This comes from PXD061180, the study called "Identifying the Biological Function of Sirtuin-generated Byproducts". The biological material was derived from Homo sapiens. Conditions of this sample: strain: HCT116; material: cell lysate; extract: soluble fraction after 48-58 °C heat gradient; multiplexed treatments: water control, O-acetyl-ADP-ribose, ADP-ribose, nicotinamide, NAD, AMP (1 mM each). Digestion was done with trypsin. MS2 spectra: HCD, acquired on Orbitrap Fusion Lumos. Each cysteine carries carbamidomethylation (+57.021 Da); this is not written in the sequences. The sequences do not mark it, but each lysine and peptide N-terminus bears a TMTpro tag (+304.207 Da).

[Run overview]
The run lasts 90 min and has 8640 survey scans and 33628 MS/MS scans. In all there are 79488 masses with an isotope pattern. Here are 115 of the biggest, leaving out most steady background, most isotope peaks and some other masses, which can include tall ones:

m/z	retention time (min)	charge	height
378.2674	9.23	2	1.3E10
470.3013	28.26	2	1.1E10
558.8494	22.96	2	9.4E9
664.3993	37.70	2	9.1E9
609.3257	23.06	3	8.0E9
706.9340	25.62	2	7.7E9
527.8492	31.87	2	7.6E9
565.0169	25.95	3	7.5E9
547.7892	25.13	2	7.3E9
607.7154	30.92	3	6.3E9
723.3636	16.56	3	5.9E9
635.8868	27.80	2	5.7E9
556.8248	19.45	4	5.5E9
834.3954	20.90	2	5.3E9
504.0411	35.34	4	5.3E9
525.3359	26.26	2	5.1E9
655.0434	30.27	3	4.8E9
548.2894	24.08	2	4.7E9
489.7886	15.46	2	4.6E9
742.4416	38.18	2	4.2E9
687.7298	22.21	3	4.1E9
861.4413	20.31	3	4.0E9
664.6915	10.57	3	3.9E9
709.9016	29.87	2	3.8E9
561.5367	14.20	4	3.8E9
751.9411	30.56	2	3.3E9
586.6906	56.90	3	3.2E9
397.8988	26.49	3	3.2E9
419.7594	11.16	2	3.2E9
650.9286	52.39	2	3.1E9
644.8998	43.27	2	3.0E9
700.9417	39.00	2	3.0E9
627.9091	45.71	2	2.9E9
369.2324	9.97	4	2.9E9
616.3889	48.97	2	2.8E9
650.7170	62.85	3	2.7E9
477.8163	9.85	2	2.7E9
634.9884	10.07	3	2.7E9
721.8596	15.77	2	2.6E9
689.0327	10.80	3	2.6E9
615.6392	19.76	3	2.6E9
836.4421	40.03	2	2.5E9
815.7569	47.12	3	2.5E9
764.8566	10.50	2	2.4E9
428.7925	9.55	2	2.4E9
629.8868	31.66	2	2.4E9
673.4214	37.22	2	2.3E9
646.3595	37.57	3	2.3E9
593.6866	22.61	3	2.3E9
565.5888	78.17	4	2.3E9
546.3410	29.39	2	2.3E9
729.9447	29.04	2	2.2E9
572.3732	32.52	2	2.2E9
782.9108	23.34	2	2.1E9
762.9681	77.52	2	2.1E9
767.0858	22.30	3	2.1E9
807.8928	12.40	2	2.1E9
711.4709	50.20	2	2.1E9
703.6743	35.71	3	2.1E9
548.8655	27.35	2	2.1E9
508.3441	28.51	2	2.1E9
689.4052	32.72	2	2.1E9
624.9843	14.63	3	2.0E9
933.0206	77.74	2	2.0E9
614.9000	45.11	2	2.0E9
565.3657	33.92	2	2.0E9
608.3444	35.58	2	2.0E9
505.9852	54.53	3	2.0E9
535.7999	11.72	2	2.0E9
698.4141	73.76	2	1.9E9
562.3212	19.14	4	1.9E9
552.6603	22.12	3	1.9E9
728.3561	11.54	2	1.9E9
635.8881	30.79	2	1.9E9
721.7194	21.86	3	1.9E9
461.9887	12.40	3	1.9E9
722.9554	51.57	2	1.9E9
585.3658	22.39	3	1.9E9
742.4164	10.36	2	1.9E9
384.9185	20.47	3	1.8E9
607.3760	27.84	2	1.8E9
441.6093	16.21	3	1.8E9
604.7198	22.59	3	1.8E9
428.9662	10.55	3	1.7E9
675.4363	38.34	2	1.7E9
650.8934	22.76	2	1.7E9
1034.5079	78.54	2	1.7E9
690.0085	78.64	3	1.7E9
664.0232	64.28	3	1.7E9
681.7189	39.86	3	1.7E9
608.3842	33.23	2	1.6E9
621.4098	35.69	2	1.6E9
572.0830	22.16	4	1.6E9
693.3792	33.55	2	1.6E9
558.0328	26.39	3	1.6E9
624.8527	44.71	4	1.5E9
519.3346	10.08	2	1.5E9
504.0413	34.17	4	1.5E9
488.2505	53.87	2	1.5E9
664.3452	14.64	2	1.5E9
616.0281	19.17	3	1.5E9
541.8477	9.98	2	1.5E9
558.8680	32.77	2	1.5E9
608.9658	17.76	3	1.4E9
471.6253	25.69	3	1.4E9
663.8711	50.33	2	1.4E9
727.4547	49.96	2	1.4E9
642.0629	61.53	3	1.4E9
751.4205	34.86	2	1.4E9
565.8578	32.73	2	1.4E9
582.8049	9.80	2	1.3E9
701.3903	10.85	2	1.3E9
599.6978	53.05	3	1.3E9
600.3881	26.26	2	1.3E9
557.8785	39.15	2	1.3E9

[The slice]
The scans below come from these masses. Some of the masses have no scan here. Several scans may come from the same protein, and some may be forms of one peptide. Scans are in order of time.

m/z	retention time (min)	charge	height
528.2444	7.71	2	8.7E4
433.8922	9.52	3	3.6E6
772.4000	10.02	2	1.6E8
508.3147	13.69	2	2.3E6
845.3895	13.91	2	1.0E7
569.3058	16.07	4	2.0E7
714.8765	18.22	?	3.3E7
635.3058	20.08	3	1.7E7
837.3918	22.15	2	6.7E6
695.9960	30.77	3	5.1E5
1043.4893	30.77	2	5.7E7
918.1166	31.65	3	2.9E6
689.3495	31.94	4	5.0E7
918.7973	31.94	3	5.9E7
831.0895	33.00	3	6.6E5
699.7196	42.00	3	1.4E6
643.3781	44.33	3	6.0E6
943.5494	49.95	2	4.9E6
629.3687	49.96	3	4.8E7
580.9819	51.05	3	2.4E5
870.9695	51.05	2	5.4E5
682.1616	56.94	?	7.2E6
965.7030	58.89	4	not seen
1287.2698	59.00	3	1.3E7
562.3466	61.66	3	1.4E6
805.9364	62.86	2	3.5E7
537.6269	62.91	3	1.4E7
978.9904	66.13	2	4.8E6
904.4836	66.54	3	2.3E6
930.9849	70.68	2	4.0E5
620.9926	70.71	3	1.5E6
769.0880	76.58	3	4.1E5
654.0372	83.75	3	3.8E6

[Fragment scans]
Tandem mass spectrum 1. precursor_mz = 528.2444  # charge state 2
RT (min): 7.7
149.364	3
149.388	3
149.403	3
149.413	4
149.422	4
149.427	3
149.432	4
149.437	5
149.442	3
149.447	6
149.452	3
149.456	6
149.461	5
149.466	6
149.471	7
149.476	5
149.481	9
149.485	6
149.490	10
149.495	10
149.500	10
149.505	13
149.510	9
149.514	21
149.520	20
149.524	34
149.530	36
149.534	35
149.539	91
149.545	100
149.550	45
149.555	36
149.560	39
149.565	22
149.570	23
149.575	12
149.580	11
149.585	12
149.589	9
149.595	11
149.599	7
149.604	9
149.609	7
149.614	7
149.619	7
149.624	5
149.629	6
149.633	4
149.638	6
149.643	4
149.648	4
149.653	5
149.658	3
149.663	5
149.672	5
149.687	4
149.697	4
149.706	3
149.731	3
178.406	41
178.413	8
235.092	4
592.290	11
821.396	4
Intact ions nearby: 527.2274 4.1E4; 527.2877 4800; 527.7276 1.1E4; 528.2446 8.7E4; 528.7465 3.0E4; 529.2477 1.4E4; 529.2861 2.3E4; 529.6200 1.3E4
Annotation: no ion series assigned
ID: no confident match

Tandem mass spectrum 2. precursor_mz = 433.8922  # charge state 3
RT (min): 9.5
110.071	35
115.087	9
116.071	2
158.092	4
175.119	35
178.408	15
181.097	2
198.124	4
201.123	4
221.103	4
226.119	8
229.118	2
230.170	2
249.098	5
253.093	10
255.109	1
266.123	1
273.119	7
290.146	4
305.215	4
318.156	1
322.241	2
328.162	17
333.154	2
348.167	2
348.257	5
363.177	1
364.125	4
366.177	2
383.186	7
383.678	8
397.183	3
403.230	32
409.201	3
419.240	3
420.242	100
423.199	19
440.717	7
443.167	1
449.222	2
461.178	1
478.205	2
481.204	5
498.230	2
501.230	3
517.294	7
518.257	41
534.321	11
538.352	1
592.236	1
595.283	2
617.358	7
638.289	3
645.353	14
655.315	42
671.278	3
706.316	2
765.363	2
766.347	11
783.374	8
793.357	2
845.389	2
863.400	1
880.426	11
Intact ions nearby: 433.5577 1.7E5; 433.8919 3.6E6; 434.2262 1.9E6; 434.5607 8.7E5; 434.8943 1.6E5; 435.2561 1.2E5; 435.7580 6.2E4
Annotation: 175.119 is y1, 290.146 is y2, 403.230 is y3, 518.257 is y4, 655.315 is y5, 328.162 is y5(2+), 783.374 is y6, 880.426 is y7, 440.717 is y7(2+), 420.242 is b1, 517.294 is b2, 645.353 is b3, 449.222 is b5(2+), 158.092 is y1-NH3, 273.119 is y2-NH3, 501.230 is y4-NH3, 638.289 is y5-NH3, 765.363 is y6-H2O, 766.347 is y6-NH3, 383.186 is y6-H2O(2+), 383.678 is y6-NH3(2+), 863.400 is y7-NH3, 617.358 is a3, 198.124 is PQ-CO internal, 201.123 is DL-CO internal, 226.119 is PQ internal, 229.118 is DL internal, 253.093 is HD internal, 266.123 is QH internal, 363.177 is PQH internal, 366.177 is HDL internal, 478.205 is PQHD internal, 481.204 is HDLD internal, 706.316 is PQHDLD internal, 110.071 is Imm-H, 305.215 is tag ion
ID: DPQHDLDR - 99%
Source protein: Cytochrome b-c1 complex subunit Rieske, mitochondrial (UQCRFS1, P47985) (or a close relative)

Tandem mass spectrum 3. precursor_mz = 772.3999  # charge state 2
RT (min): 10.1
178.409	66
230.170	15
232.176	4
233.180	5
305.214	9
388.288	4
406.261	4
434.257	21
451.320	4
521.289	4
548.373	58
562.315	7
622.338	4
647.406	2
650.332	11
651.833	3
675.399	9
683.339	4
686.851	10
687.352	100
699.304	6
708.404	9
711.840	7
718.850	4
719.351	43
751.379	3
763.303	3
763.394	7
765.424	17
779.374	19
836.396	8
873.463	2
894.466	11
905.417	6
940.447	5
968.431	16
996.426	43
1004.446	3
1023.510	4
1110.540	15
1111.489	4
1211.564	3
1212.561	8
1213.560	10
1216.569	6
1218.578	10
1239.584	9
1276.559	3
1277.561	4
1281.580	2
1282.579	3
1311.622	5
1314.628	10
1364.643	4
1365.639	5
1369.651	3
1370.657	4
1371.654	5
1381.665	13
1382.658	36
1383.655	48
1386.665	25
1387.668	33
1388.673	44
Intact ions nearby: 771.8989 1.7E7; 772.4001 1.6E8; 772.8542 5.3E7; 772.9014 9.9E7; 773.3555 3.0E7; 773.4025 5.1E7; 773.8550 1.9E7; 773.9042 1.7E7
Annotation: 451.320 is y1, 548.373 is y2, 708.404 is y3, 765.424 is y4, 894.466 is y5, 1023.510 is y6, 1110.540 is y7, 434.257 is b1, 521.289 is b2, 650.332 is b3, 779.374 is b4, 836.396 is b5, 996.426 is b6, 406.261 is a1, 622.338 is a3, 751.379 is a4, 968.431 is a6, 763.394 is precursor-H2O(2+), 305.214 is tag ion
ID: ESEEGCPK - 99%
Source protein: 17S U2 SnRNP complex component HTATSF1 (HTATSF1, O43719)

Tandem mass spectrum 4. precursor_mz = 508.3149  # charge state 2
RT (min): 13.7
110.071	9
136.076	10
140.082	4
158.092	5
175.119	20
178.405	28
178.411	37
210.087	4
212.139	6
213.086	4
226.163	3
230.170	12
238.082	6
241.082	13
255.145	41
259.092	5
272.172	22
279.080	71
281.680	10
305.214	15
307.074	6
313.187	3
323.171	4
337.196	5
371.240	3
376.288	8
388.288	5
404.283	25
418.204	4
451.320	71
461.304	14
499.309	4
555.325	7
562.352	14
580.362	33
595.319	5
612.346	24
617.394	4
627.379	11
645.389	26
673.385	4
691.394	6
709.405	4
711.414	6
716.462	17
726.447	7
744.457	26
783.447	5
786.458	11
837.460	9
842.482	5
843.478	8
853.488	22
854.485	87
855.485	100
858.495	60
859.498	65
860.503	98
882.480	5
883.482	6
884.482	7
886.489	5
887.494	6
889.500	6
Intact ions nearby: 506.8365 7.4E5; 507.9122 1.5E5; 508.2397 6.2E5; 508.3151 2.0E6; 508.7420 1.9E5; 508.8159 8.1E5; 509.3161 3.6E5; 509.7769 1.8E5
Annotation: 175.119 is y1, 272.172 is y2, 371.240 is y3, 555.325 is y5, 612.346 is y6, 404.283 is b1, 461.304 is b2, 645.389 is b4, 744.457 is b5, 158.092 is y1-NH3, 255.145 is y2-NH3, 595.319 is y6-NH3, 627.379 is b4-H2O, 726.447 is b5-H2O, 376.288 is a1, 617.394 is a4, 716.462 is a5, 499.309 is precursor-H2O(2+), 305.214 is tag ion
ID: VGPSVPR - 95%
Source protein: Lysine-specific demethylase PHF2 (PHF2, O75151)

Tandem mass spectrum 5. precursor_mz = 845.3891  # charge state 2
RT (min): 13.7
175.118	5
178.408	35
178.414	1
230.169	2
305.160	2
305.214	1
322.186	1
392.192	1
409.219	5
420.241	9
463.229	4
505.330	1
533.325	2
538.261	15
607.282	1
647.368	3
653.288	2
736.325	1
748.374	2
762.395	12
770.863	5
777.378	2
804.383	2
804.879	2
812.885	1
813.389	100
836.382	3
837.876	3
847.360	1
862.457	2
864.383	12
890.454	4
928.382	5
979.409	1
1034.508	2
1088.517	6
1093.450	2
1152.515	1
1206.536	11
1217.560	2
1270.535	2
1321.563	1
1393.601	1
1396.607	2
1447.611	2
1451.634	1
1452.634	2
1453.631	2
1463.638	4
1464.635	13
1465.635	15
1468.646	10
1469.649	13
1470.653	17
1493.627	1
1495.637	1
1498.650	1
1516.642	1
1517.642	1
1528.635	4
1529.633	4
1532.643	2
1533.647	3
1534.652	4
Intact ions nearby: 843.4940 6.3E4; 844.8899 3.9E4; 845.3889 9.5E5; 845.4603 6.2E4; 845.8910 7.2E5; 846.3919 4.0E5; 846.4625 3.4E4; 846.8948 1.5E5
Annotation: 175.118 is y1, 322.186 is y2, 409.219 is y3, 538.261 is y4, 653.288 is y5, 928.382 is y7, 1270.535 is y10, 420.241 is b1, 533.325 is b2, 647.368 is b3, 762.395 is b4, 890.454 is b5, 1152.515 is b7, 305.160 is y2-NH3, 392.192 is y3-NH3, 736.325 is y6-CH4SO, 864.383 is y7-CH4SO, 979.409 is y8-CH4SO, 1093.450 is y9-CH4SO, 1206.536 is y10-CH4SO, 1088.517 is b7-CH4SO, 1217.560 is b8-CH4SO, 505.330 is a2, 862.457 is a5, 813.389 is precursor-CH4SO(2+), 836.382 is precursor-H2O(2+), 305.214 is tag ion
ID: DINDQM[Oxidation]DESFR - 99%
Source protein: Pleckstrin homology-like domain family B member 2 (PHLDB2, Q86SQ0)

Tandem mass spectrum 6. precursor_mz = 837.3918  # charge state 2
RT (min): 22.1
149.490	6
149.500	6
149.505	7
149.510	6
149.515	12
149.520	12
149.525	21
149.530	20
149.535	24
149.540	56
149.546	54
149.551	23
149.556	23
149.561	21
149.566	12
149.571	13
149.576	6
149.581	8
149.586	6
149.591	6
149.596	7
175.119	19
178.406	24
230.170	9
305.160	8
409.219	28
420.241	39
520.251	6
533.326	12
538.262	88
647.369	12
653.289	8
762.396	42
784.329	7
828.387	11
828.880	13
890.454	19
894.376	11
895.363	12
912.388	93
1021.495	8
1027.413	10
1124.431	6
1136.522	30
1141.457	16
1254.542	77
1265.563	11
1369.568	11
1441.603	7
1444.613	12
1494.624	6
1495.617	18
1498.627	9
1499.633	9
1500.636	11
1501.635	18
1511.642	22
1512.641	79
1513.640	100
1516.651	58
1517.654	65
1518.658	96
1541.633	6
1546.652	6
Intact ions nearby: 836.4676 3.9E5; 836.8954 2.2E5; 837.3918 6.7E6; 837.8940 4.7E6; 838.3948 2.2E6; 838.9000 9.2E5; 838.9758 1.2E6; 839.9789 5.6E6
Relative to scan 5, this peptide measures about 15.99 Da lighter. Recurring here: that scan's b2, b3, b4, b5, y1, y3, y4 and y5. Moved by the same mass: that scan's b7 to 1136.522, y7 to 912.388, y10 to 1254.542.
Annotation: 175.119 is y1, 409.219 is y3, 538.262 is y4, 653.289 is y5, 784.329 is y6, 912.388 is y7, 1027.413 is y8, 1141.457 is y9, 1254.542 is y10, 420.241 is b1, 533.326 is b2, 647.369 is b3, 762.396 is b4, 890.454 is b5, 1021.495 is b6, 1136.522 is b7, 1265.563 is b8, 305.160 is y2-NH3, 520.251 is y4-H2O, 894.376 is y7-H2O, 895.363 is y7-NH3, 1124.431 is y9-NH3, 828.387 is precursor-H2O(2+), 828.880 is precursor-NH3(2+)
ID: DINDQMDESFR - 99%
Source protein: Pleckstrin homology-like domain family B member 2 (PHLDB2, Q86SQ0)

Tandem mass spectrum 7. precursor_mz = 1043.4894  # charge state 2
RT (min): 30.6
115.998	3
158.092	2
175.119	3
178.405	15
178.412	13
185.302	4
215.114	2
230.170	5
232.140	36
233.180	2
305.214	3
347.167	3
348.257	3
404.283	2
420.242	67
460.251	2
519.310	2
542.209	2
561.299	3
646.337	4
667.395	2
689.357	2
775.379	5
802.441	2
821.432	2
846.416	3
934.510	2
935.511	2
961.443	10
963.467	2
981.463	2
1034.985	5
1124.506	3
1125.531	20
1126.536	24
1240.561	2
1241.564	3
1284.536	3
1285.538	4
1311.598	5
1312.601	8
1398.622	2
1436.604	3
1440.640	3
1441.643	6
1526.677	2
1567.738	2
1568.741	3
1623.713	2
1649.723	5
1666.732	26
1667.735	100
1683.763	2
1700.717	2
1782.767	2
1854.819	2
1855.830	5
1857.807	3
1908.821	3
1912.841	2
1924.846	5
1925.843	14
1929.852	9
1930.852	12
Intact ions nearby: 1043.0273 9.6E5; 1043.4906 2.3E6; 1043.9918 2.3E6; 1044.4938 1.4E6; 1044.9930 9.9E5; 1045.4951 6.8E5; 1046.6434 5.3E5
Annotation: 175.119 is y1, 232.140 is y2, 347.167 is y3, 460.251 is y4, 561.299 is y5, 689.357 is y6, 802.441 is y7, 1125.531 is y9, 1240.561 is y10, 1311.598 is y11, 1440.640 is y12, 1666.732 is y14, 420.242 is b1, 646.337 is b3, 775.379 is b4, 846.416 is b5, 961.443 is b6, 1124.506 is b7, 1284.536 is b8, 158.092 is y1-NH3, 215.114 is y2-NH3, 1649.723 is y14-NH3, 542.209 is PEEAD internal, 305.214 is tag ion, 1126.536 is y9 iso1, 1241.564 is y10 iso1, 1285.538 is b8 iso1
ID: DPEEADYCIQTLDGR - 99%
Source protein: 17S U2 SnRNP complex component HTATSF1 (HTATSF1, O43719)

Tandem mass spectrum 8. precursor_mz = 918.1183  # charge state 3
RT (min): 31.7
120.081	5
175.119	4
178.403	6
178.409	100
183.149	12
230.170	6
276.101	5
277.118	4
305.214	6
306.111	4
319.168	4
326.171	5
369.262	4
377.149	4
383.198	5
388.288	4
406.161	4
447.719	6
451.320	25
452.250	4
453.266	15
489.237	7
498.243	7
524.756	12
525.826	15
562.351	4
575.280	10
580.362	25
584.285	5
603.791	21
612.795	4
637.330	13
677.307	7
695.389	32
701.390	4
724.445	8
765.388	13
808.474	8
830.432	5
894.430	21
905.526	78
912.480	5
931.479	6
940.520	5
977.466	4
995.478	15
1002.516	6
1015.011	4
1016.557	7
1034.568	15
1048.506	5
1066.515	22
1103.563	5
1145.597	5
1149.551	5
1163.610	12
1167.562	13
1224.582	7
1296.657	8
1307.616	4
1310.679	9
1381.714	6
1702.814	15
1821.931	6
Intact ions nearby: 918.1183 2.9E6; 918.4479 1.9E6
Annotation: 451.320 is y1, 580.362 is y2, 695.389 is y3, 808.474 is y4, 905.526 is y5, 453.266 is y5(2+), 1034.568 is y6, 1163.610 is y7, 1310.679 is y8, 1381.714 is y9, 452.250 is b1, 637.330 is b3, 765.388 is b4, 894.430 is b5, 995.478 is b6, 1066.515 is b7, 1167.562 is b8, 1224.582 is b9, 562.351 is y2-H2O, 1016.557 is y6-H2O, 1145.597 is y7-H2O, 701.390 is b4-CH4SO, 830.432 is b5-CH4SO, 931.479 is b6-CH4SO, 977.466 is b6-H2O, 1002.516 is b7-CH4SO, 1048.506 is b7-H2O, 1103.563 is b8-CH4SO, 1149.551 is b8-H2O, 1307.616 is b10-CH4SO, 276.101 is GM[Oxidation]A internal, 277.118 is FE internal, 306.111 is TGM[Oxidation] internal, 326.171 is PID internal, 377.149 is ATGM[Oxidation] internal, 406.161 is FEE internal, 120.081 is Imm-F, 305.214 is tag ion
ID: M[Oxidation]NAQETATGM[Oxidation]AFEEPIDEK - 99%
Source protein: 17S U2 SnRNP complex component HTATSF1 (HTATSF1, O43719)

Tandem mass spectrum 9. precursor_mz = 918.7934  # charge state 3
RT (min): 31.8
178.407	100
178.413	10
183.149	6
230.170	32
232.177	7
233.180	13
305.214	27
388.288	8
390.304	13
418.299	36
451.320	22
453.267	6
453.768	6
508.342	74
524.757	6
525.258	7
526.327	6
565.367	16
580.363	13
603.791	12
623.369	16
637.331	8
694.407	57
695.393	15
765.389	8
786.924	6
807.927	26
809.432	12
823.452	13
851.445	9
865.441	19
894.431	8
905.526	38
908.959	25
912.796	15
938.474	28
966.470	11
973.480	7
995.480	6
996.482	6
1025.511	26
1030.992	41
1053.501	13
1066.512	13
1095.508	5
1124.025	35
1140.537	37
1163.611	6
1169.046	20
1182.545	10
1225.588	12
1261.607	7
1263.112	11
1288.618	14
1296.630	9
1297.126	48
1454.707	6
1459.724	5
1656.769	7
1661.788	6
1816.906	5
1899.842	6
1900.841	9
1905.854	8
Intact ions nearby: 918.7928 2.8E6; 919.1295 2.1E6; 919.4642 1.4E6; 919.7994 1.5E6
Annotation: 451.320 is y1, 508.342 is y2, 623.369 is y3, 809.432 is y5, 938.474 is y6, 1053.501 is y7, 1182.545 is y8, 807.927 is y9(2+), 865.441 is y10(2+), 966.470 is y12(2+), 1095.508 is y14(2+), 1169.046 is y15(2+), 418.299 is b1, 565.367 is b2, 694.407 is b3, 823.452 is b4, 1025.511 is b6, 1140.537 is b7, 786.924 is b8(2+), 851.445 is b9(2+), 1816.906 is b10, 908.959 is b10(2+), 973.480 is b11(2+), 1030.992 is b12(2+), 1066.512 is b13(2+), 1124.025 is b14(2+), 390.304 is a1, 912.796 is precursor-H2O(3+), 305.214 is tag ion
ID: LFEESDDKEDEDADGK - 99%
Source protein: 17S U2 SnRNP complex component HTATSF1 (HTATSF1, O43719)
Likely interfering peptide: M[Oxidation]NAQETATGM[Oxidation]AFEEPIDEK/3 at m/z 918.12, with 580.363 is y2, 637.331 is b3, 695.393 is y3, 765.389 is b4, 894.431 is b5, 905.526 is y5, 995.480 is b6, 1163.611 is y7

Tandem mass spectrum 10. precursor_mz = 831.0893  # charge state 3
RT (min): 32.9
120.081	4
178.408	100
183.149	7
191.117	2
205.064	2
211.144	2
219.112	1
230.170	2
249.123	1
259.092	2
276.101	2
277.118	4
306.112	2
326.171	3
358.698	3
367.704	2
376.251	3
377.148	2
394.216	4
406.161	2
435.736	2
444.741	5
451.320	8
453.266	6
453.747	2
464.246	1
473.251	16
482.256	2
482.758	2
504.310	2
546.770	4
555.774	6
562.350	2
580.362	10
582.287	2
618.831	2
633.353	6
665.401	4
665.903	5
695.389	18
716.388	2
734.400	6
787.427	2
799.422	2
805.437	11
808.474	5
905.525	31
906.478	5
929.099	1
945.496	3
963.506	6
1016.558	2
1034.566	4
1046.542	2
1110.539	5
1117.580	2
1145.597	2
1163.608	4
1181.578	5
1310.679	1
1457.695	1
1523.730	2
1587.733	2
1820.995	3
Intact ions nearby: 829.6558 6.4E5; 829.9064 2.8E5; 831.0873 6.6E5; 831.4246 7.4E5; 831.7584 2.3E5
Against scan 8, the neutral mass is about 261.09 Da lighter. Recurring here: scan 8's y2, y3, y4, y5, y5(2+), y6, y7 and y8. Moved by the same mass: that scan's b3 to 376.251 (b1 here), b4 to 504.310 (b2 here), b5 to 633.353 (b3 here), b6 to 734.400 (b4 here), b7 to 805.437 (b5 here).
Annotation: 451.320 is y1, 580.362 is y2, 695.389 is y3, 808.474 is y4, 905.525 is y5, 453.266 is y5(2+), 1034.566 is y6, 1163.608 is y7, 1310.679 is y8, 376.251 is b1, 504.310 is b2, 633.353 is b3, 734.400 is b4, 805.437 is b5, 906.478 is b6, 963.506 is b7, 1110.539 is b8, 1181.578 is b9, 1457.695 is b11, 562.350 is y2-H2O, 1016.558 is y6-H2O, 1145.597 is y7-H2O, 716.388 is b4-H2O, 787.427 is b5-H2O, 945.496 is b7-H2O, 1046.542 is b8-CH4SO, 1117.580 is b9-CH4SO, 183.149 is PI-CO internal, 191.117 is AF-CO internal, 205.064 is GM[Oxidation] internal, 211.144 is PI internal, 219.112 is AF internal, 249.123 is FE-CO internal, 259.092 is EE internal, 276.101 is GM[Oxidation]A internal, 277.118 is FE internal, 306.112 is TGM[Oxidation] internal, 326.171 is PID internal, 377.148 is ATGM[Oxidation] internal, 406.161 is FEE internal, 120.081 is Imm-F
ID: AQETATGM[Oxidation]AFEEPIDEK - 99%
Source protein: 17S U2 SnRNP complex component HTATSF1 (HTATSF1, O43719)

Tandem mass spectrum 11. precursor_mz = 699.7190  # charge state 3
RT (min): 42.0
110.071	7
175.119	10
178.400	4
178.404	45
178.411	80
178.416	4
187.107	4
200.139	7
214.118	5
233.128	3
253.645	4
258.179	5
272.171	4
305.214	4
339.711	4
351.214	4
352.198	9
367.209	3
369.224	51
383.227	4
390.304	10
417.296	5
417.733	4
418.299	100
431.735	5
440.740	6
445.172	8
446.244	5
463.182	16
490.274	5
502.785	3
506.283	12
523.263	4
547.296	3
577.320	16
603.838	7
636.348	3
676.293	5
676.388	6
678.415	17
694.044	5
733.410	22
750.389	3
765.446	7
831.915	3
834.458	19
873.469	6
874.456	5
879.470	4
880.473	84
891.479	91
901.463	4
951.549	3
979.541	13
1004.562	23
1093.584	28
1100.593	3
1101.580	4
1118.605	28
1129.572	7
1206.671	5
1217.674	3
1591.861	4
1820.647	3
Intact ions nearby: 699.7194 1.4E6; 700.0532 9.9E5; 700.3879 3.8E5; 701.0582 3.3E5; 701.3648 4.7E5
Annotation: 175.119 is y1, 272.171 is y2, 369.224 is y3, 506.283 is y4, 253.645 is y4(2+), 577.320 is y5, 676.388 is y6, 733.410 is y7, 367.209 is y7(2+), 834.458 is y8, 417.733 is y8(2+), 891.479 is y9, 446.244 is y9(2+), 1004.562 is y10, 502.785 is y10(2+), 1118.605 is y11, 1217.674 is y12, 418.299 is b1, 678.415 is b3, 765.446 is b4, 880.473 is b5, 979.541 is b6, 1093.584 is b7, 1206.671 is b8, 1591.861 is b13, 351.214 is y3-H2O, 352.198 is y3-NH3, 873.469 is y9-H2O, 874.456 is y9-NH3, 1100.593 is y11-H2O, 1101.580 is y11-NH3, 831.915 is y16-NH3(2+), 390.304 is a1, 951.549 is a6, 694.044 is precursor-NH3(3+), 214.118 is VN internal, 463.182 is PYSD internal, 676.293 is PYSDVN internal, 110.071 is Imm-H, 305.214 is tag ion
ID: IPYSDVNIGTGVAHPPR - 99%
Source protein: Endoplasmic reticulum mannosyl-oligosaccharide 1,2-alpha-mannosidase (MAN1B1, Q9UKM7)

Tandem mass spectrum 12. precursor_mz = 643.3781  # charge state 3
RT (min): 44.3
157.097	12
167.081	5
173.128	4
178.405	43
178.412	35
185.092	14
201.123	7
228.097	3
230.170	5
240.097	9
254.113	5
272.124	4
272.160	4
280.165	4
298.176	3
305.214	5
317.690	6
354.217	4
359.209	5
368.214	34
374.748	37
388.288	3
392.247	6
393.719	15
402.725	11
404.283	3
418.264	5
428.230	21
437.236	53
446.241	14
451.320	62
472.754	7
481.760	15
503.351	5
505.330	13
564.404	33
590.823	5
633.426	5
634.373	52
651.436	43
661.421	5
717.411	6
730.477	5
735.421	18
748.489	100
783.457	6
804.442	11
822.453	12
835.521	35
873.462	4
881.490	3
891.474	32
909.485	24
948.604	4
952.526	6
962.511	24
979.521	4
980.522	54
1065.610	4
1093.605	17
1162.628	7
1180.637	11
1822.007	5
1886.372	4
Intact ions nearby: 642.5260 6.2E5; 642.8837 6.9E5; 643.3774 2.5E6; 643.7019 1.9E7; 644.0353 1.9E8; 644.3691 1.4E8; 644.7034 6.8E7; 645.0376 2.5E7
Annotation: 451.320 is y1, 564.404 is y2, 651.436 is y3, 748.489 is y4, 374.748 is y4(2+), 835.521 is y5, 418.264 is y5(2+), 948.604 is y6, 392.247 is b1, 505.330 is b2, 634.373 is b3, 735.421 is b4, 822.453 is b5, 909.485 is b6, 980.522 is b7, 1093.605 is b8, 1180.637 is b9, 633.426 is y3-H2O, 730.477 is y4-H2O, 717.411 is b4-H2O, 804.442 is b5-H2O, 891.474 is b6-H2O, 962.511 is b7-H2O, 1162.628 is b9-H2O, 881.490 is a6, 952.526 is a7, 1065.610 is a8, 157.097 is SP-CO internal, 167.081 is SP-H2O internal, 173.128 is LS-CO internal, 185.092 is SP internal, 201.123 is LS internal, 254.113 is SPS-H2O internal, 272.124 is SPS internal, 272.160 is SAL internal, 280.165 is LSP-H2O internal, 298.176 is LSP internal, 305.214 is tag ion
ID: SLETSSALSPSLK - 99%
Source protein: Probable helicase senataxin (SETX, Q7Z333)

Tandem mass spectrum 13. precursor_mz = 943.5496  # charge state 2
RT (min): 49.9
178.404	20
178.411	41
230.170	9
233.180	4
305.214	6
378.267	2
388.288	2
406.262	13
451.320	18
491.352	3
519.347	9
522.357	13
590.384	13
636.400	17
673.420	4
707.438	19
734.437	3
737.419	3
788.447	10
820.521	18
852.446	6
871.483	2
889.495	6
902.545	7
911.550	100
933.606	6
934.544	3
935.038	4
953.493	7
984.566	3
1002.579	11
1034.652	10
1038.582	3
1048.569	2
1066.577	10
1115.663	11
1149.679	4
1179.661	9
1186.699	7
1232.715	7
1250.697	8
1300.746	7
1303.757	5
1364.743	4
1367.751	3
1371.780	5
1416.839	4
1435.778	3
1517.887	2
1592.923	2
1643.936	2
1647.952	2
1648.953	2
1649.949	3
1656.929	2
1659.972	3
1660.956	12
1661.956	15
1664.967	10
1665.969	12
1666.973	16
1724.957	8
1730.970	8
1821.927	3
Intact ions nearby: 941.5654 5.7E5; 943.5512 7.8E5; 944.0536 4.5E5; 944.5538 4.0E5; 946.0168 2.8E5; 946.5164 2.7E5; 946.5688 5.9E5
Annotation: 451.320 is y1, 522.357 is y2, 636.400 is y3, 707.438 is y4, 820.521 is y5, 933.606 is y6, 1034.652 is y7, 1149.679 is y8, 1367.751 is y10, 406.262 is b1, 519.347 is b2, 590.384 is b3, 737.419 is b4, 852.446 is b5, 953.493 is b6, 1066.577 is b7, 1179.661 is b8, 1250.697 is b9, 1364.743 is b10, 1435.778 is b11, 1232.715 is y9-CH4SO, 1303.757 is y10-CH4SO, 1416.839 is y11-CH4SO, 673.420 is b4-CH4SO, 788.447 is b5-CH4SO, 889.495 is b6-CH4SO, 1002.579 is b7-CH4SO, 1048.569 is b7-H2O, 1115.663 is b8-CH4SO, 1186.699 is b9-CH4SO, 1300.746 is b10-CH4SO, 1371.780 is b11-CH4SO, 378.267 is a1, 491.352 is a2, 1038.582 is a7, 911.550 is precursor-CH4SO(2+), 934.544 is precursor-H2O(2+), 935.038 is precursor-NH3(2+), 305.214 is tag ion
ID: TLAM[Oxidation]DTILANAK - 99%
Source protein: Glucosamine-6-phosphate deaminase 2 (GNPDA2, Q8TDQ7)

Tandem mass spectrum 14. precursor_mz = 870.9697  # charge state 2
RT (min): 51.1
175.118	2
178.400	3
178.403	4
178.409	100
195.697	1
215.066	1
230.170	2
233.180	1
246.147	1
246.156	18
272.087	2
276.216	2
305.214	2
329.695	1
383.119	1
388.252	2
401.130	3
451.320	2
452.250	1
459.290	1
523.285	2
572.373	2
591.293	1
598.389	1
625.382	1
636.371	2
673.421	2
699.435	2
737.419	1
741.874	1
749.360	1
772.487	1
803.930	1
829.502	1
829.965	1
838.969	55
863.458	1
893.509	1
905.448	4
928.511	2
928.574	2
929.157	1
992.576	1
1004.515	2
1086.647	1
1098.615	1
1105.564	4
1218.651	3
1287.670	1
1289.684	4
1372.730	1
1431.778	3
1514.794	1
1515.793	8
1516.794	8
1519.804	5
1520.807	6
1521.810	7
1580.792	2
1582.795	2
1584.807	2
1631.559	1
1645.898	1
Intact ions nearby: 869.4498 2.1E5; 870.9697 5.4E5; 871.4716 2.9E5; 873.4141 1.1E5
Annotation: 175.118 is y1, 246.156 is y2, 591.293 is y5, 749.360 is y7, 905.448 is y9, 1004.515 is y10, 1105.564 is y11, 1218.651 is y12, 1289.684 is y13, 452.250 is b1, 523.285 is b2, 636.371 is b3, 737.419 is b4, 893.509 is b6, 992.576 is b7, 459.290 is b2-CH4SO, 572.373 is b3-CH4SO, 673.421 is b4-CH4SO, 772.487 is b5-CH4SO, 928.574 is b7-CH4SO, 1086.647 is b9-CH4SO, 1431.778 is b12-CH4SO, 838.969 is precursor-CH4SO(2+), 305.214 is tag ion
ID: M[Oxidation]ALTVGVGTVMDAR - 99%
Source protein: Glucosamine-6-phosphate deaminase 2 (GNPDA2, Q8TDQ7) (or a close relative)

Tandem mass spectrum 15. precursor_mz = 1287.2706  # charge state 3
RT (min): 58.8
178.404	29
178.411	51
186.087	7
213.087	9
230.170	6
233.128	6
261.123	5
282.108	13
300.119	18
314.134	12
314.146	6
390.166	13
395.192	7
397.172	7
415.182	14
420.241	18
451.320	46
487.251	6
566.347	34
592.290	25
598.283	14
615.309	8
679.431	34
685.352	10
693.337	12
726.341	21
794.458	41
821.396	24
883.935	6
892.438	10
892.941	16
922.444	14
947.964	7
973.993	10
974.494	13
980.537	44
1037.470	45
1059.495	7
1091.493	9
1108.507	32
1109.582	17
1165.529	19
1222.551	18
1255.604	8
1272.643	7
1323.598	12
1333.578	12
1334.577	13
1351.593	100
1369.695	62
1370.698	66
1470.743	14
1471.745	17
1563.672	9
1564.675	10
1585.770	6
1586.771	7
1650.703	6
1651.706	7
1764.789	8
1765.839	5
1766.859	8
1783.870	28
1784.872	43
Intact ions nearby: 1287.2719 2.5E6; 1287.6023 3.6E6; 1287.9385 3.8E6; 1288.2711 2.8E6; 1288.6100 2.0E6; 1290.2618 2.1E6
Annotation: 451.320 is y1, 566.347 is y2, 679.431 is y3, 794.458 is y4, 980.537 is y5, 1109.582 is y6, 1272.643 is y7, 1369.695 is y8, 685.352 is y8(2+), 1470.743 is y9, 1585.770 is y10, 1783.870 is y12, 892.438 is y12(2+), 420.241 is b1, 592.290 is b3, 693.337 is b4, 821.396 is b5, 922.444 is b6, 1037.470 is b7, 1108.507 is b8, 1165.529 is b9, 1222.551 is b10, 1351.593 is b11, 1563.672 is b13, 1650.703 is b14, 1766.859 is y12-NH3, 947.964 is y13-NH3(2+), 1333.578 is b11-H2O, 1334.577 is b11-NH3, 1323.598 is a11, 186.087 is GQ internal, 213.087 is PD internal, 233.128 is PY-CO internal, 261.123 is PY internal, 282.108 is PDS-H2O internal, 300.119 is PDS internal, 314.134 is PTD internal, 314.146 is GQQ internal, 390.166 is PYE internal, 415.182 is PTDT internal, 598.283 is PDSLGQ internal, 892.941 is y12(2+) iso1, 1370.698 is y8 iso1, 1471.745 is y9 iso1, 1564.675 is b13 iso1, 1586.771 is y10 iso1, 1651.706 is b14 iso1, 1784.872 is y12 iso1
ID: DGDTQTDAGGEPDSLGQQPTDTPYEWDLDK - 99%
Source protein: 17S U2 SnRNP complex component HTATSF1 (HTATSF1, O43719)

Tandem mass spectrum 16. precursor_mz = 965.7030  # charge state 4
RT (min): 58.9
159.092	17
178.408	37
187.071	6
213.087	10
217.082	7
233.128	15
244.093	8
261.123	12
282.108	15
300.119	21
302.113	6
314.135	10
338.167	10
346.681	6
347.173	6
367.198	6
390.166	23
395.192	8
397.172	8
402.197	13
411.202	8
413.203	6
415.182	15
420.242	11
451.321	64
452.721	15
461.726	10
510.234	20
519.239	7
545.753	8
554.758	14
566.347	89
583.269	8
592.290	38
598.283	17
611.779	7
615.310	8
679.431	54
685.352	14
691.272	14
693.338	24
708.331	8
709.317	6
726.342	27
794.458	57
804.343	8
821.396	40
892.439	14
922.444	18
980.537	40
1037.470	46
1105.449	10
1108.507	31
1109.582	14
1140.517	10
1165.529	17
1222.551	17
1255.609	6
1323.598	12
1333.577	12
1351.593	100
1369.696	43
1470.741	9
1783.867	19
The same neutral mass as scan 15, at another charge and at about the same time. The peaks in common include that scan's y4, y5, y6, y8, y8(2+), y9, y12 and y12(2+).
Annotation: 451.321 is y1, 566.347 is y2, 679.431 is y3, 794.458 is y4, 980.537 is y5, 1109.582 is y6, 1369.696 is y8, 685.352 is y8(2+), 1470.741 is y9, 1783.867 is y12, 892.439 is y12(2+), 420.242 is b1, 592.290 is b3, 693.338 is b4, 821.396 is b5, 922.444 is b6, 1037.470 is b7, 1108.507 is b8, 1165.529 is b9, 1222.551 is b10, 1351.593 is b11, 1255.609 is y7-NH3, 1333.577 is b11-H2O, 1323.598 is a11, 187.071 is DA internal, 213.087 is PD internal, 217.082 is DT internal, 233.128 is PY-CO internal, 244.093 is DAG internal, 261.123 is PY internal, 282.108 is PDS-H2O internal, 300.119 is PDS internal, 302.113 is WD internal, 314.135 is PTD internal, 390.166 is PYE internal, 411.202 is GQQP internal, 413.203 is PDSL internal, 415.182 is PTDT internal, 598.283 is PDSLGQ internal, 691.272 is PYEWD internal, 159.092 is Imm-W
ID: DGDTQTDAGGEPDSLGQQPTDTPYEWDLDK - 99%
Source protein: 17S U2 SnRNP complex component HTATSF1 (HTATSF1, O43719)

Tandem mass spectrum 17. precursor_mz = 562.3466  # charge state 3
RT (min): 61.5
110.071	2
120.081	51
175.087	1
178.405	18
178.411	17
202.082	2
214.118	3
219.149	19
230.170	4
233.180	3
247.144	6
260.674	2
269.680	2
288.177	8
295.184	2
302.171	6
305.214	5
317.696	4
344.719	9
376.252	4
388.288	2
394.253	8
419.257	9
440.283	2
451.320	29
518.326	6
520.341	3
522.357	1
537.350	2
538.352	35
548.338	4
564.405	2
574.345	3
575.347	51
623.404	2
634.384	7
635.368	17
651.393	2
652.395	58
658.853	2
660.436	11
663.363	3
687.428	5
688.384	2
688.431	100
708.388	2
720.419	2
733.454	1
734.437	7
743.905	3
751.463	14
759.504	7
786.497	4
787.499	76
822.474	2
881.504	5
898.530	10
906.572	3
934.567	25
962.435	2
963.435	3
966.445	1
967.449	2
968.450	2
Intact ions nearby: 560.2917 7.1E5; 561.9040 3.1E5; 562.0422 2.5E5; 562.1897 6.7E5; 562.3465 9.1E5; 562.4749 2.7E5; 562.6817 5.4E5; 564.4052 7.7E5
Annotation: 451.320 is y1, 538.352 is y2, 269.680 is y2(2+), 652.395 is y3, 751.463 is y4, 898.530 is y5, 419.257 is b1, 518.326 is b2, 575.347 is b3, 688.431 is b4, 787.499 is b5, 934.567 is b6, 520.341 is y2-H2O, 260.674 is y2-H2O(2+), 634.384 is y3-H2O, 635.368 is y3-NH3, 317.696 is y3-H2O(2+), 733.454 is y4-H2O, 734.437 is y4-NH3, 881.504 is y5-NH3, 660.436 is a4, 759.504 is a5, 906.572 is a6, 202.082 is NS internal, 214.118 is VN internal, 219.149 is VF-CO internal, 247.144 is VF internal, 120.081 is Imm-F, 305.214 is tag ion
ID: NVGLVFVNSK - 99%
Source protein: Mineralization regulator ANKH (ANKH, Q9HCJ1)

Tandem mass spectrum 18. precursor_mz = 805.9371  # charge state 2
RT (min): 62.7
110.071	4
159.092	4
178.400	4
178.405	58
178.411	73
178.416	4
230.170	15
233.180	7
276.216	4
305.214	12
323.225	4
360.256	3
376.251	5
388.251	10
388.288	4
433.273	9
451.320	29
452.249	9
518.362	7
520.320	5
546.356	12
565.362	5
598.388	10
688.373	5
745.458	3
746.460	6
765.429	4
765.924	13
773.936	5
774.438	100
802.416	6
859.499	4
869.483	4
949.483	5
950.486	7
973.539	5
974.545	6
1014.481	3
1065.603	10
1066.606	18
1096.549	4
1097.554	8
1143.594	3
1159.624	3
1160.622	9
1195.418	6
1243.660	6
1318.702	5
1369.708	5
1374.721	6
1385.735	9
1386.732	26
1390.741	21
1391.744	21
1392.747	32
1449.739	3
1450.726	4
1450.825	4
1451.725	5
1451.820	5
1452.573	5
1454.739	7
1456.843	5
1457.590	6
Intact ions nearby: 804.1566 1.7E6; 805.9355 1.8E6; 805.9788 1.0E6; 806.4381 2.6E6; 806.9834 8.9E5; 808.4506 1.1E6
Annotation: 451.320 is y1, 598.388 is y2, 745.458 is y3, 859.499 is y4, 973.539 is y5, 1159.624 is y6, 452.249 is b1, 688.373 is b3-CH4SO, 802.416 is b4-CH4SO, 949.483 is b5-CH4SO, 1096.549 is b6-CH4SO, 773.936 is precursor-CH4SO(2+), 159.092 is Imm-W, 305.214 is tag ion
ID: M[Oxidation]WNNFFK - 90%
Source protein: Glucosamine-6-phosphate deaminase 2 (GNPDA2, Q8TDQ7) (or a close relative)

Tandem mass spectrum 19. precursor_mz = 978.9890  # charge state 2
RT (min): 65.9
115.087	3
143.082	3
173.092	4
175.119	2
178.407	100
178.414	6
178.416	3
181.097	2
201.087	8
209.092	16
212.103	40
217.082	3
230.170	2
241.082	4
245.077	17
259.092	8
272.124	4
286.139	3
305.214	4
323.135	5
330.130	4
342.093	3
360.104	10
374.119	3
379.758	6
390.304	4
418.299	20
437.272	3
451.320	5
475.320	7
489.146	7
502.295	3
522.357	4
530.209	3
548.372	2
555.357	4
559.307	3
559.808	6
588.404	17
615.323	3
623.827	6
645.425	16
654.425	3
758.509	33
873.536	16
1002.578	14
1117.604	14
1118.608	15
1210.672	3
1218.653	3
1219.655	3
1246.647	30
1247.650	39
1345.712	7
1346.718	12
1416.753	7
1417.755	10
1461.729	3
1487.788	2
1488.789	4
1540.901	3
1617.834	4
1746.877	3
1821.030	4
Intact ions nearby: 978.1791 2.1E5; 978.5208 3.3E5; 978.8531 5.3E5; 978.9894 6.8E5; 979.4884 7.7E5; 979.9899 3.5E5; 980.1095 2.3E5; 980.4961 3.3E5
Annotation: no ion series assigned
ID: no reliable match

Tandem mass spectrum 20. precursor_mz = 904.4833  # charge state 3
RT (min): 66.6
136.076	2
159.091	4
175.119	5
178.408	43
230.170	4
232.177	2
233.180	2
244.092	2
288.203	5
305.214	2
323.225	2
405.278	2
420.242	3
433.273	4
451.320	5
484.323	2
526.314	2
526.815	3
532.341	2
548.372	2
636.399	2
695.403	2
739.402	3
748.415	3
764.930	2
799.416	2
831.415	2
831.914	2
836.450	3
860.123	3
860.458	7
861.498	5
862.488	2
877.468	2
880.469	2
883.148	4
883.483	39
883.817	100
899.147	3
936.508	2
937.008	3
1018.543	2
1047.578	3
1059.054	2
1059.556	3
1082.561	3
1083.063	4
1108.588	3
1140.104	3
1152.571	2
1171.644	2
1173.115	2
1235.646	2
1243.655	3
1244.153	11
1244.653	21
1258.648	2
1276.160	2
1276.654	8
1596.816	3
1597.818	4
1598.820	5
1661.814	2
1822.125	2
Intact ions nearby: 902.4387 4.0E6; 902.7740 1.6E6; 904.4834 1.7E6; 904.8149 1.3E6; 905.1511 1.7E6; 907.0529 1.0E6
Annotation: 175.119 is y1, 288.203 is y2, 1235.646 is y10, 433.273 is b1, 532.341 is b2, 695.403 is b3, 526.314 is b6(2+), 936.508 is b14(2+), 1082.561 is b16(2+), 484.323 is y4-CH4SO, 1171.644 is y10-CH4SO, 1596.816 is y14-CH4SO, 405.278 is a1, 883.148 is precursor-CH4SO(3+), 136.076 is Imm-Y, 305.214 is tag ion, 526.815 is b6(2+) iso1, 937.008 is b14(2+) iso1, 1083.063 is b16(2+) iso1, 1597.818 is y14-CH4SO iso1, 1598.820 is y14-CH4SO iso2
ID: QVYLSRPPACPQGLYELM[Oxidation]LR - 90%
Source protein: Epithelial discoidin domain-containing receptor 1 (DDR1, Q08345)

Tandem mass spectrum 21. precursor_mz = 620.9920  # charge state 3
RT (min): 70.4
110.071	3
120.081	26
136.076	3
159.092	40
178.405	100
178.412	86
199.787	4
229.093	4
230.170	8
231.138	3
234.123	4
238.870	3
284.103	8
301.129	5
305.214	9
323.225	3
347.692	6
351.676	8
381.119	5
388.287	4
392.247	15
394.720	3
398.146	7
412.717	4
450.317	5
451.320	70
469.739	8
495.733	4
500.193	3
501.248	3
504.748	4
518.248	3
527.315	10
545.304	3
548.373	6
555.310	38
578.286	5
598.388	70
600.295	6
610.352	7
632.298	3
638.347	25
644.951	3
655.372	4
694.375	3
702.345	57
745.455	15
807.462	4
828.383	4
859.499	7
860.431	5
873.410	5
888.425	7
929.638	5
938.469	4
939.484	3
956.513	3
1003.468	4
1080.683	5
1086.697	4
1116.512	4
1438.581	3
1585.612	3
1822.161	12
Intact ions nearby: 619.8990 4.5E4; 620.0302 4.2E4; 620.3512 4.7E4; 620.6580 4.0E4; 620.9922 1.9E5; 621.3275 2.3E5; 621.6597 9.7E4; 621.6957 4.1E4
Against scan 18, the neutral mass is about 250.09 Da heavier. Recurring here: that scan's y1, y2, y3 and y4. Shifted by that mass: that scan's b1 to 702.345 (b3 here).
Annotation: 451.320 is y1, 598.388 is y2, 745.455 is y3, 859.499 is y4, 392.247 is b1, 555.310 is b2, 702.345 is b3, 888.425 is b4, 1116.512 is b6, 956.513 is y5-NH3, 638.347 is b3-CH4SO, 938.469 is b5-CH4SO, 527.315 is a2, 860.431 is a4, 229.093 is NN internal, 301.129 is WN internal, 120.081 is Imm-F, 136.076 is Imm-Y, 159.092 is Imm-W, 305.214 is tag ion
ID: SYM[Oxidation]WNNFFK - 99%
Source protein: Glucosamine-6-phosphate deaminase 2 (GNPDA2, Q8TDQ7)

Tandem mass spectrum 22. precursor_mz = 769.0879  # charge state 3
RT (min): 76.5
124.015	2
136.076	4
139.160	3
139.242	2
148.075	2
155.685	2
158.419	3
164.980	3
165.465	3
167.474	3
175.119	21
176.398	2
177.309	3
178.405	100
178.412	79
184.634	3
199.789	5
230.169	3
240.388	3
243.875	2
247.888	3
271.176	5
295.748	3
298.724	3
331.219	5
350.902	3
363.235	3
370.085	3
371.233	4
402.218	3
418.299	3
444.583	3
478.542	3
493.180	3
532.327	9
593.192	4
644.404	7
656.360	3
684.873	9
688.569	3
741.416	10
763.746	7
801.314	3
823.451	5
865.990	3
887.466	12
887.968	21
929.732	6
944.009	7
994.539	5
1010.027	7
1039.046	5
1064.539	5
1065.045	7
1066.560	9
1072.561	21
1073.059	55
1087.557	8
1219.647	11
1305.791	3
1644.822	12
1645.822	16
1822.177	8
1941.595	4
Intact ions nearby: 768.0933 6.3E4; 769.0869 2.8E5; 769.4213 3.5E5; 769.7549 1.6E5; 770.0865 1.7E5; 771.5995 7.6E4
Annotation: 175.119 is y1, 532.327 is y4, 994.539 is y8, 1219.647 is y10, 1644.822 is y14, 418.299 is b1, 331.219 is b3(2+), 656.360 is b9(2+), 684.873 is b10(2+), 741.416 is b11(2+), 887.466 is b13(2+), 944.009 is b14(2+), 271.176 is y2-NH3, 402.218 is y3-NH3, 644.404 is b3-NH3, 371.233 is b4-NH3(2+), 136.076 is Imm-Y, 887.968 is b13(2+) iso1, 1645.822 is y14 iso1
ID: LSRPPACPQGLYELMLR - 99%
Source protein: Epithelial discoidin domain-containing receptor 1 (DDR1, Q08345)

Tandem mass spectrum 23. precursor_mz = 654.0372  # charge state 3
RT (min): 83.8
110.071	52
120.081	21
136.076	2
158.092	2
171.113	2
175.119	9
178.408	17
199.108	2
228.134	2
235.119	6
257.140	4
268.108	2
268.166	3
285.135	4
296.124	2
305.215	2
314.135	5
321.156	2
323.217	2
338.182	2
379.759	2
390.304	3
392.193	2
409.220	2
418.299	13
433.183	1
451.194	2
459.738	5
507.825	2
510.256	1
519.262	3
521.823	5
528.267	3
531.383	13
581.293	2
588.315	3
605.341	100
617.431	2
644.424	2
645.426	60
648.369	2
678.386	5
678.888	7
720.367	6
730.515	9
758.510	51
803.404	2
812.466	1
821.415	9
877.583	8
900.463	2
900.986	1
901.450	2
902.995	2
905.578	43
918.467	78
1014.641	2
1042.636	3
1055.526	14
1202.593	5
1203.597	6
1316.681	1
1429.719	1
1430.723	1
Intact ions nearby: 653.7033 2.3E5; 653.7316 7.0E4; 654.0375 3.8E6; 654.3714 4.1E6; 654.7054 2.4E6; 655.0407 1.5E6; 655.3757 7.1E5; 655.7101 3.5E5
Annotation: 175.119 is y1, 338.182 is y2, 409.220 is y3, 605.341 is y5, 720.367 is y6, 821.415 is y7, 918.467 is y8, 459.738 is y8(2+), 1055.526 is y9, 528.267 is y9(2+), 1202.593 is y10, 1429.719 is y12, 418.299 is b1, 531.383 is b2, 645.426 is b3, 758.510 is b4, 905.578 is b5, 1042.636 is b6, 521.823 is b6(2+), 678.386 is b9(2+), 158.092 is y1-NH3, 321.156 is y2-NH3, 392.193 is y3-NH3, 588.315 is y5-NH3, 803.404 is y7-H2O, 900.463 is y8-H2O, 901.450 is y8-NH3, 519.262 is y9-H2O(2+), 390.304 is a1, 617.431 is a3, 730.515 is a4, 877.583 is a5, 1014.641 is a6, 648.369 is precursor-NH3(3+), 171.113 is VA internal, 199.108 is PT internal, 228.134 is LN internal, 235.119 is HP internal, 257.140 is FH-CO internal, 268.166 is PVA internal, 285.135 is FH internal, 296.124 is PTD-H2O internal, 314.135 is PTD internal, 451.194 is HPTD internal, 510.256 is PTDPV internal, 581.293 is PTDPVA internal, 110.071 is Imm-H, 120.081 is Imm-F, 136.076 is Imm-Y, 305.215 is tag ion, 678.888 is b9(2+) iso1, 1203.597 is y10 iso1, 1430.723 is y12 iso1
ID: LLNIFHPTDPVAYR - 99%
Source protein: Phospholipase DDHD1 (DDHD1, Q8NEL9)

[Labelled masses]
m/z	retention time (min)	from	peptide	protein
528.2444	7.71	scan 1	unlabelled	-
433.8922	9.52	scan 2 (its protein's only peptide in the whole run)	DPQHDLDR	UQCRFS1 (or a close relative) (rests on one peptide)
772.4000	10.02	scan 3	ESEEGCPK	HTATSF1
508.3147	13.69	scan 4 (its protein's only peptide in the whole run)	VGPSVPR	PHF2 (rests on one peptide)
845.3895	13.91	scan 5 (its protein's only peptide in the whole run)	DINDQM[Oxidation]DESFR	PHLDB2 (rests on one peptide)
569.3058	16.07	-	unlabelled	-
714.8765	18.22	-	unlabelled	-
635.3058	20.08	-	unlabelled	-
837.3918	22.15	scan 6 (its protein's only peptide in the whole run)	DINDQMDESFR	PHLDB2 (rests on one peptide)
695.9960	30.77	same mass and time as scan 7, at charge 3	DPEEADYCIQTLDGR	HTATSF1
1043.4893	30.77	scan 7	DPEEADYCIQTLDGR	HTATSF1
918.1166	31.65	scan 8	M[Oxidation]NAQETATGM[Oxidation]AFEEPIDEK	HTATSF1
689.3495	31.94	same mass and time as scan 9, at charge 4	LFEESDDKEDEDADGK	HTATSF1
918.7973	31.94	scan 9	LFEESDDKEDEDADGK	HTATSF1
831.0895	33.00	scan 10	AQETATGM[Oxidation]AFEEPIDEK	HTATSF1
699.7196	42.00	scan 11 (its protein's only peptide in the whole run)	IPYSDVNIGTGVAHPPR	MAN1B1 (rests on one peptide)
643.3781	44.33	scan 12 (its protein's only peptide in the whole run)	SLETSSALSPSLK	SETX (rests on one peptide)
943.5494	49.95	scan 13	TLAM[Oxidation]DTILANAK	GNPDA2
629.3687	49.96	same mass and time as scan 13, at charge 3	TLAM[Oxidation]DTILANAK	GNPDA2
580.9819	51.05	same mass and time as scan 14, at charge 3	M[Oxidation]ALTVGVGTVMDAR	GNPDA2 (or a close relative)
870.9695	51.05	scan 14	M[Oxidation]ALTVGVGTVMDAR	GNPDA2 (or a close relative)
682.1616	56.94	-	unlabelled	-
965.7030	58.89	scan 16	DGDTQTDAGGEPDSLGQQPTDTPYEWDLDK	HTATSF1
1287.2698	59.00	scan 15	DGDTQTDAGGEPDSLGQQPTDTPYEWDLDK	HTATSF1
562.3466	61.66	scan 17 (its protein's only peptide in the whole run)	NVGLVFVNSK	ANKH (rests on one peptide)
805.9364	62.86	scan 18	M[Oxidation]WNNFFK	GNPDA2 (or a close relative)
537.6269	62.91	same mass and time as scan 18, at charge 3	M[Oxidation]WNNFFK	GNPDA2 (or a close relative)
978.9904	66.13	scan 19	unlabelled	-
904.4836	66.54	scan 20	QVYLSRPPACPQGLYELM[Oxidation]LR	DDR1
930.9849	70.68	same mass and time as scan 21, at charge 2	SYM[Oxidation]WNNFFK	GNPDA2
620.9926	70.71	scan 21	SYM[Oxidation]WNNFFK	GNPDA2
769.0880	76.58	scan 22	LSRPPACPQGLYELMLR	DDR1
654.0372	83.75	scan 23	LLNIFHPTDPVAYR	DDHD1

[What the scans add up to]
- Scans 3, 7, 8, 9, 10, 15 and 16: 6 peptides of 17S U2 SnRNP complex component HTATSF1 (HTATSF1, O43719). These scans cover residues 27-56, 321-335, 411-429, 466-473 and 672-687 of its 755 residues.
- Scans 13, 14, 18 and 21: 4 peptides of Glucosamine-6-phosphate deaminase 2 (GNPDA2, Q8TDQ7). These scans cover residues 87-95, 161-172 and 184-197 of its 276 residues. 2 of the peptides could also come from a close relative.
- Scans 20 and 22: 2 peptides of Epithelial discoidin domain-containing receptor 1 (DDR1, Q08345). These scans cover residues 867-886 of its 913 residues.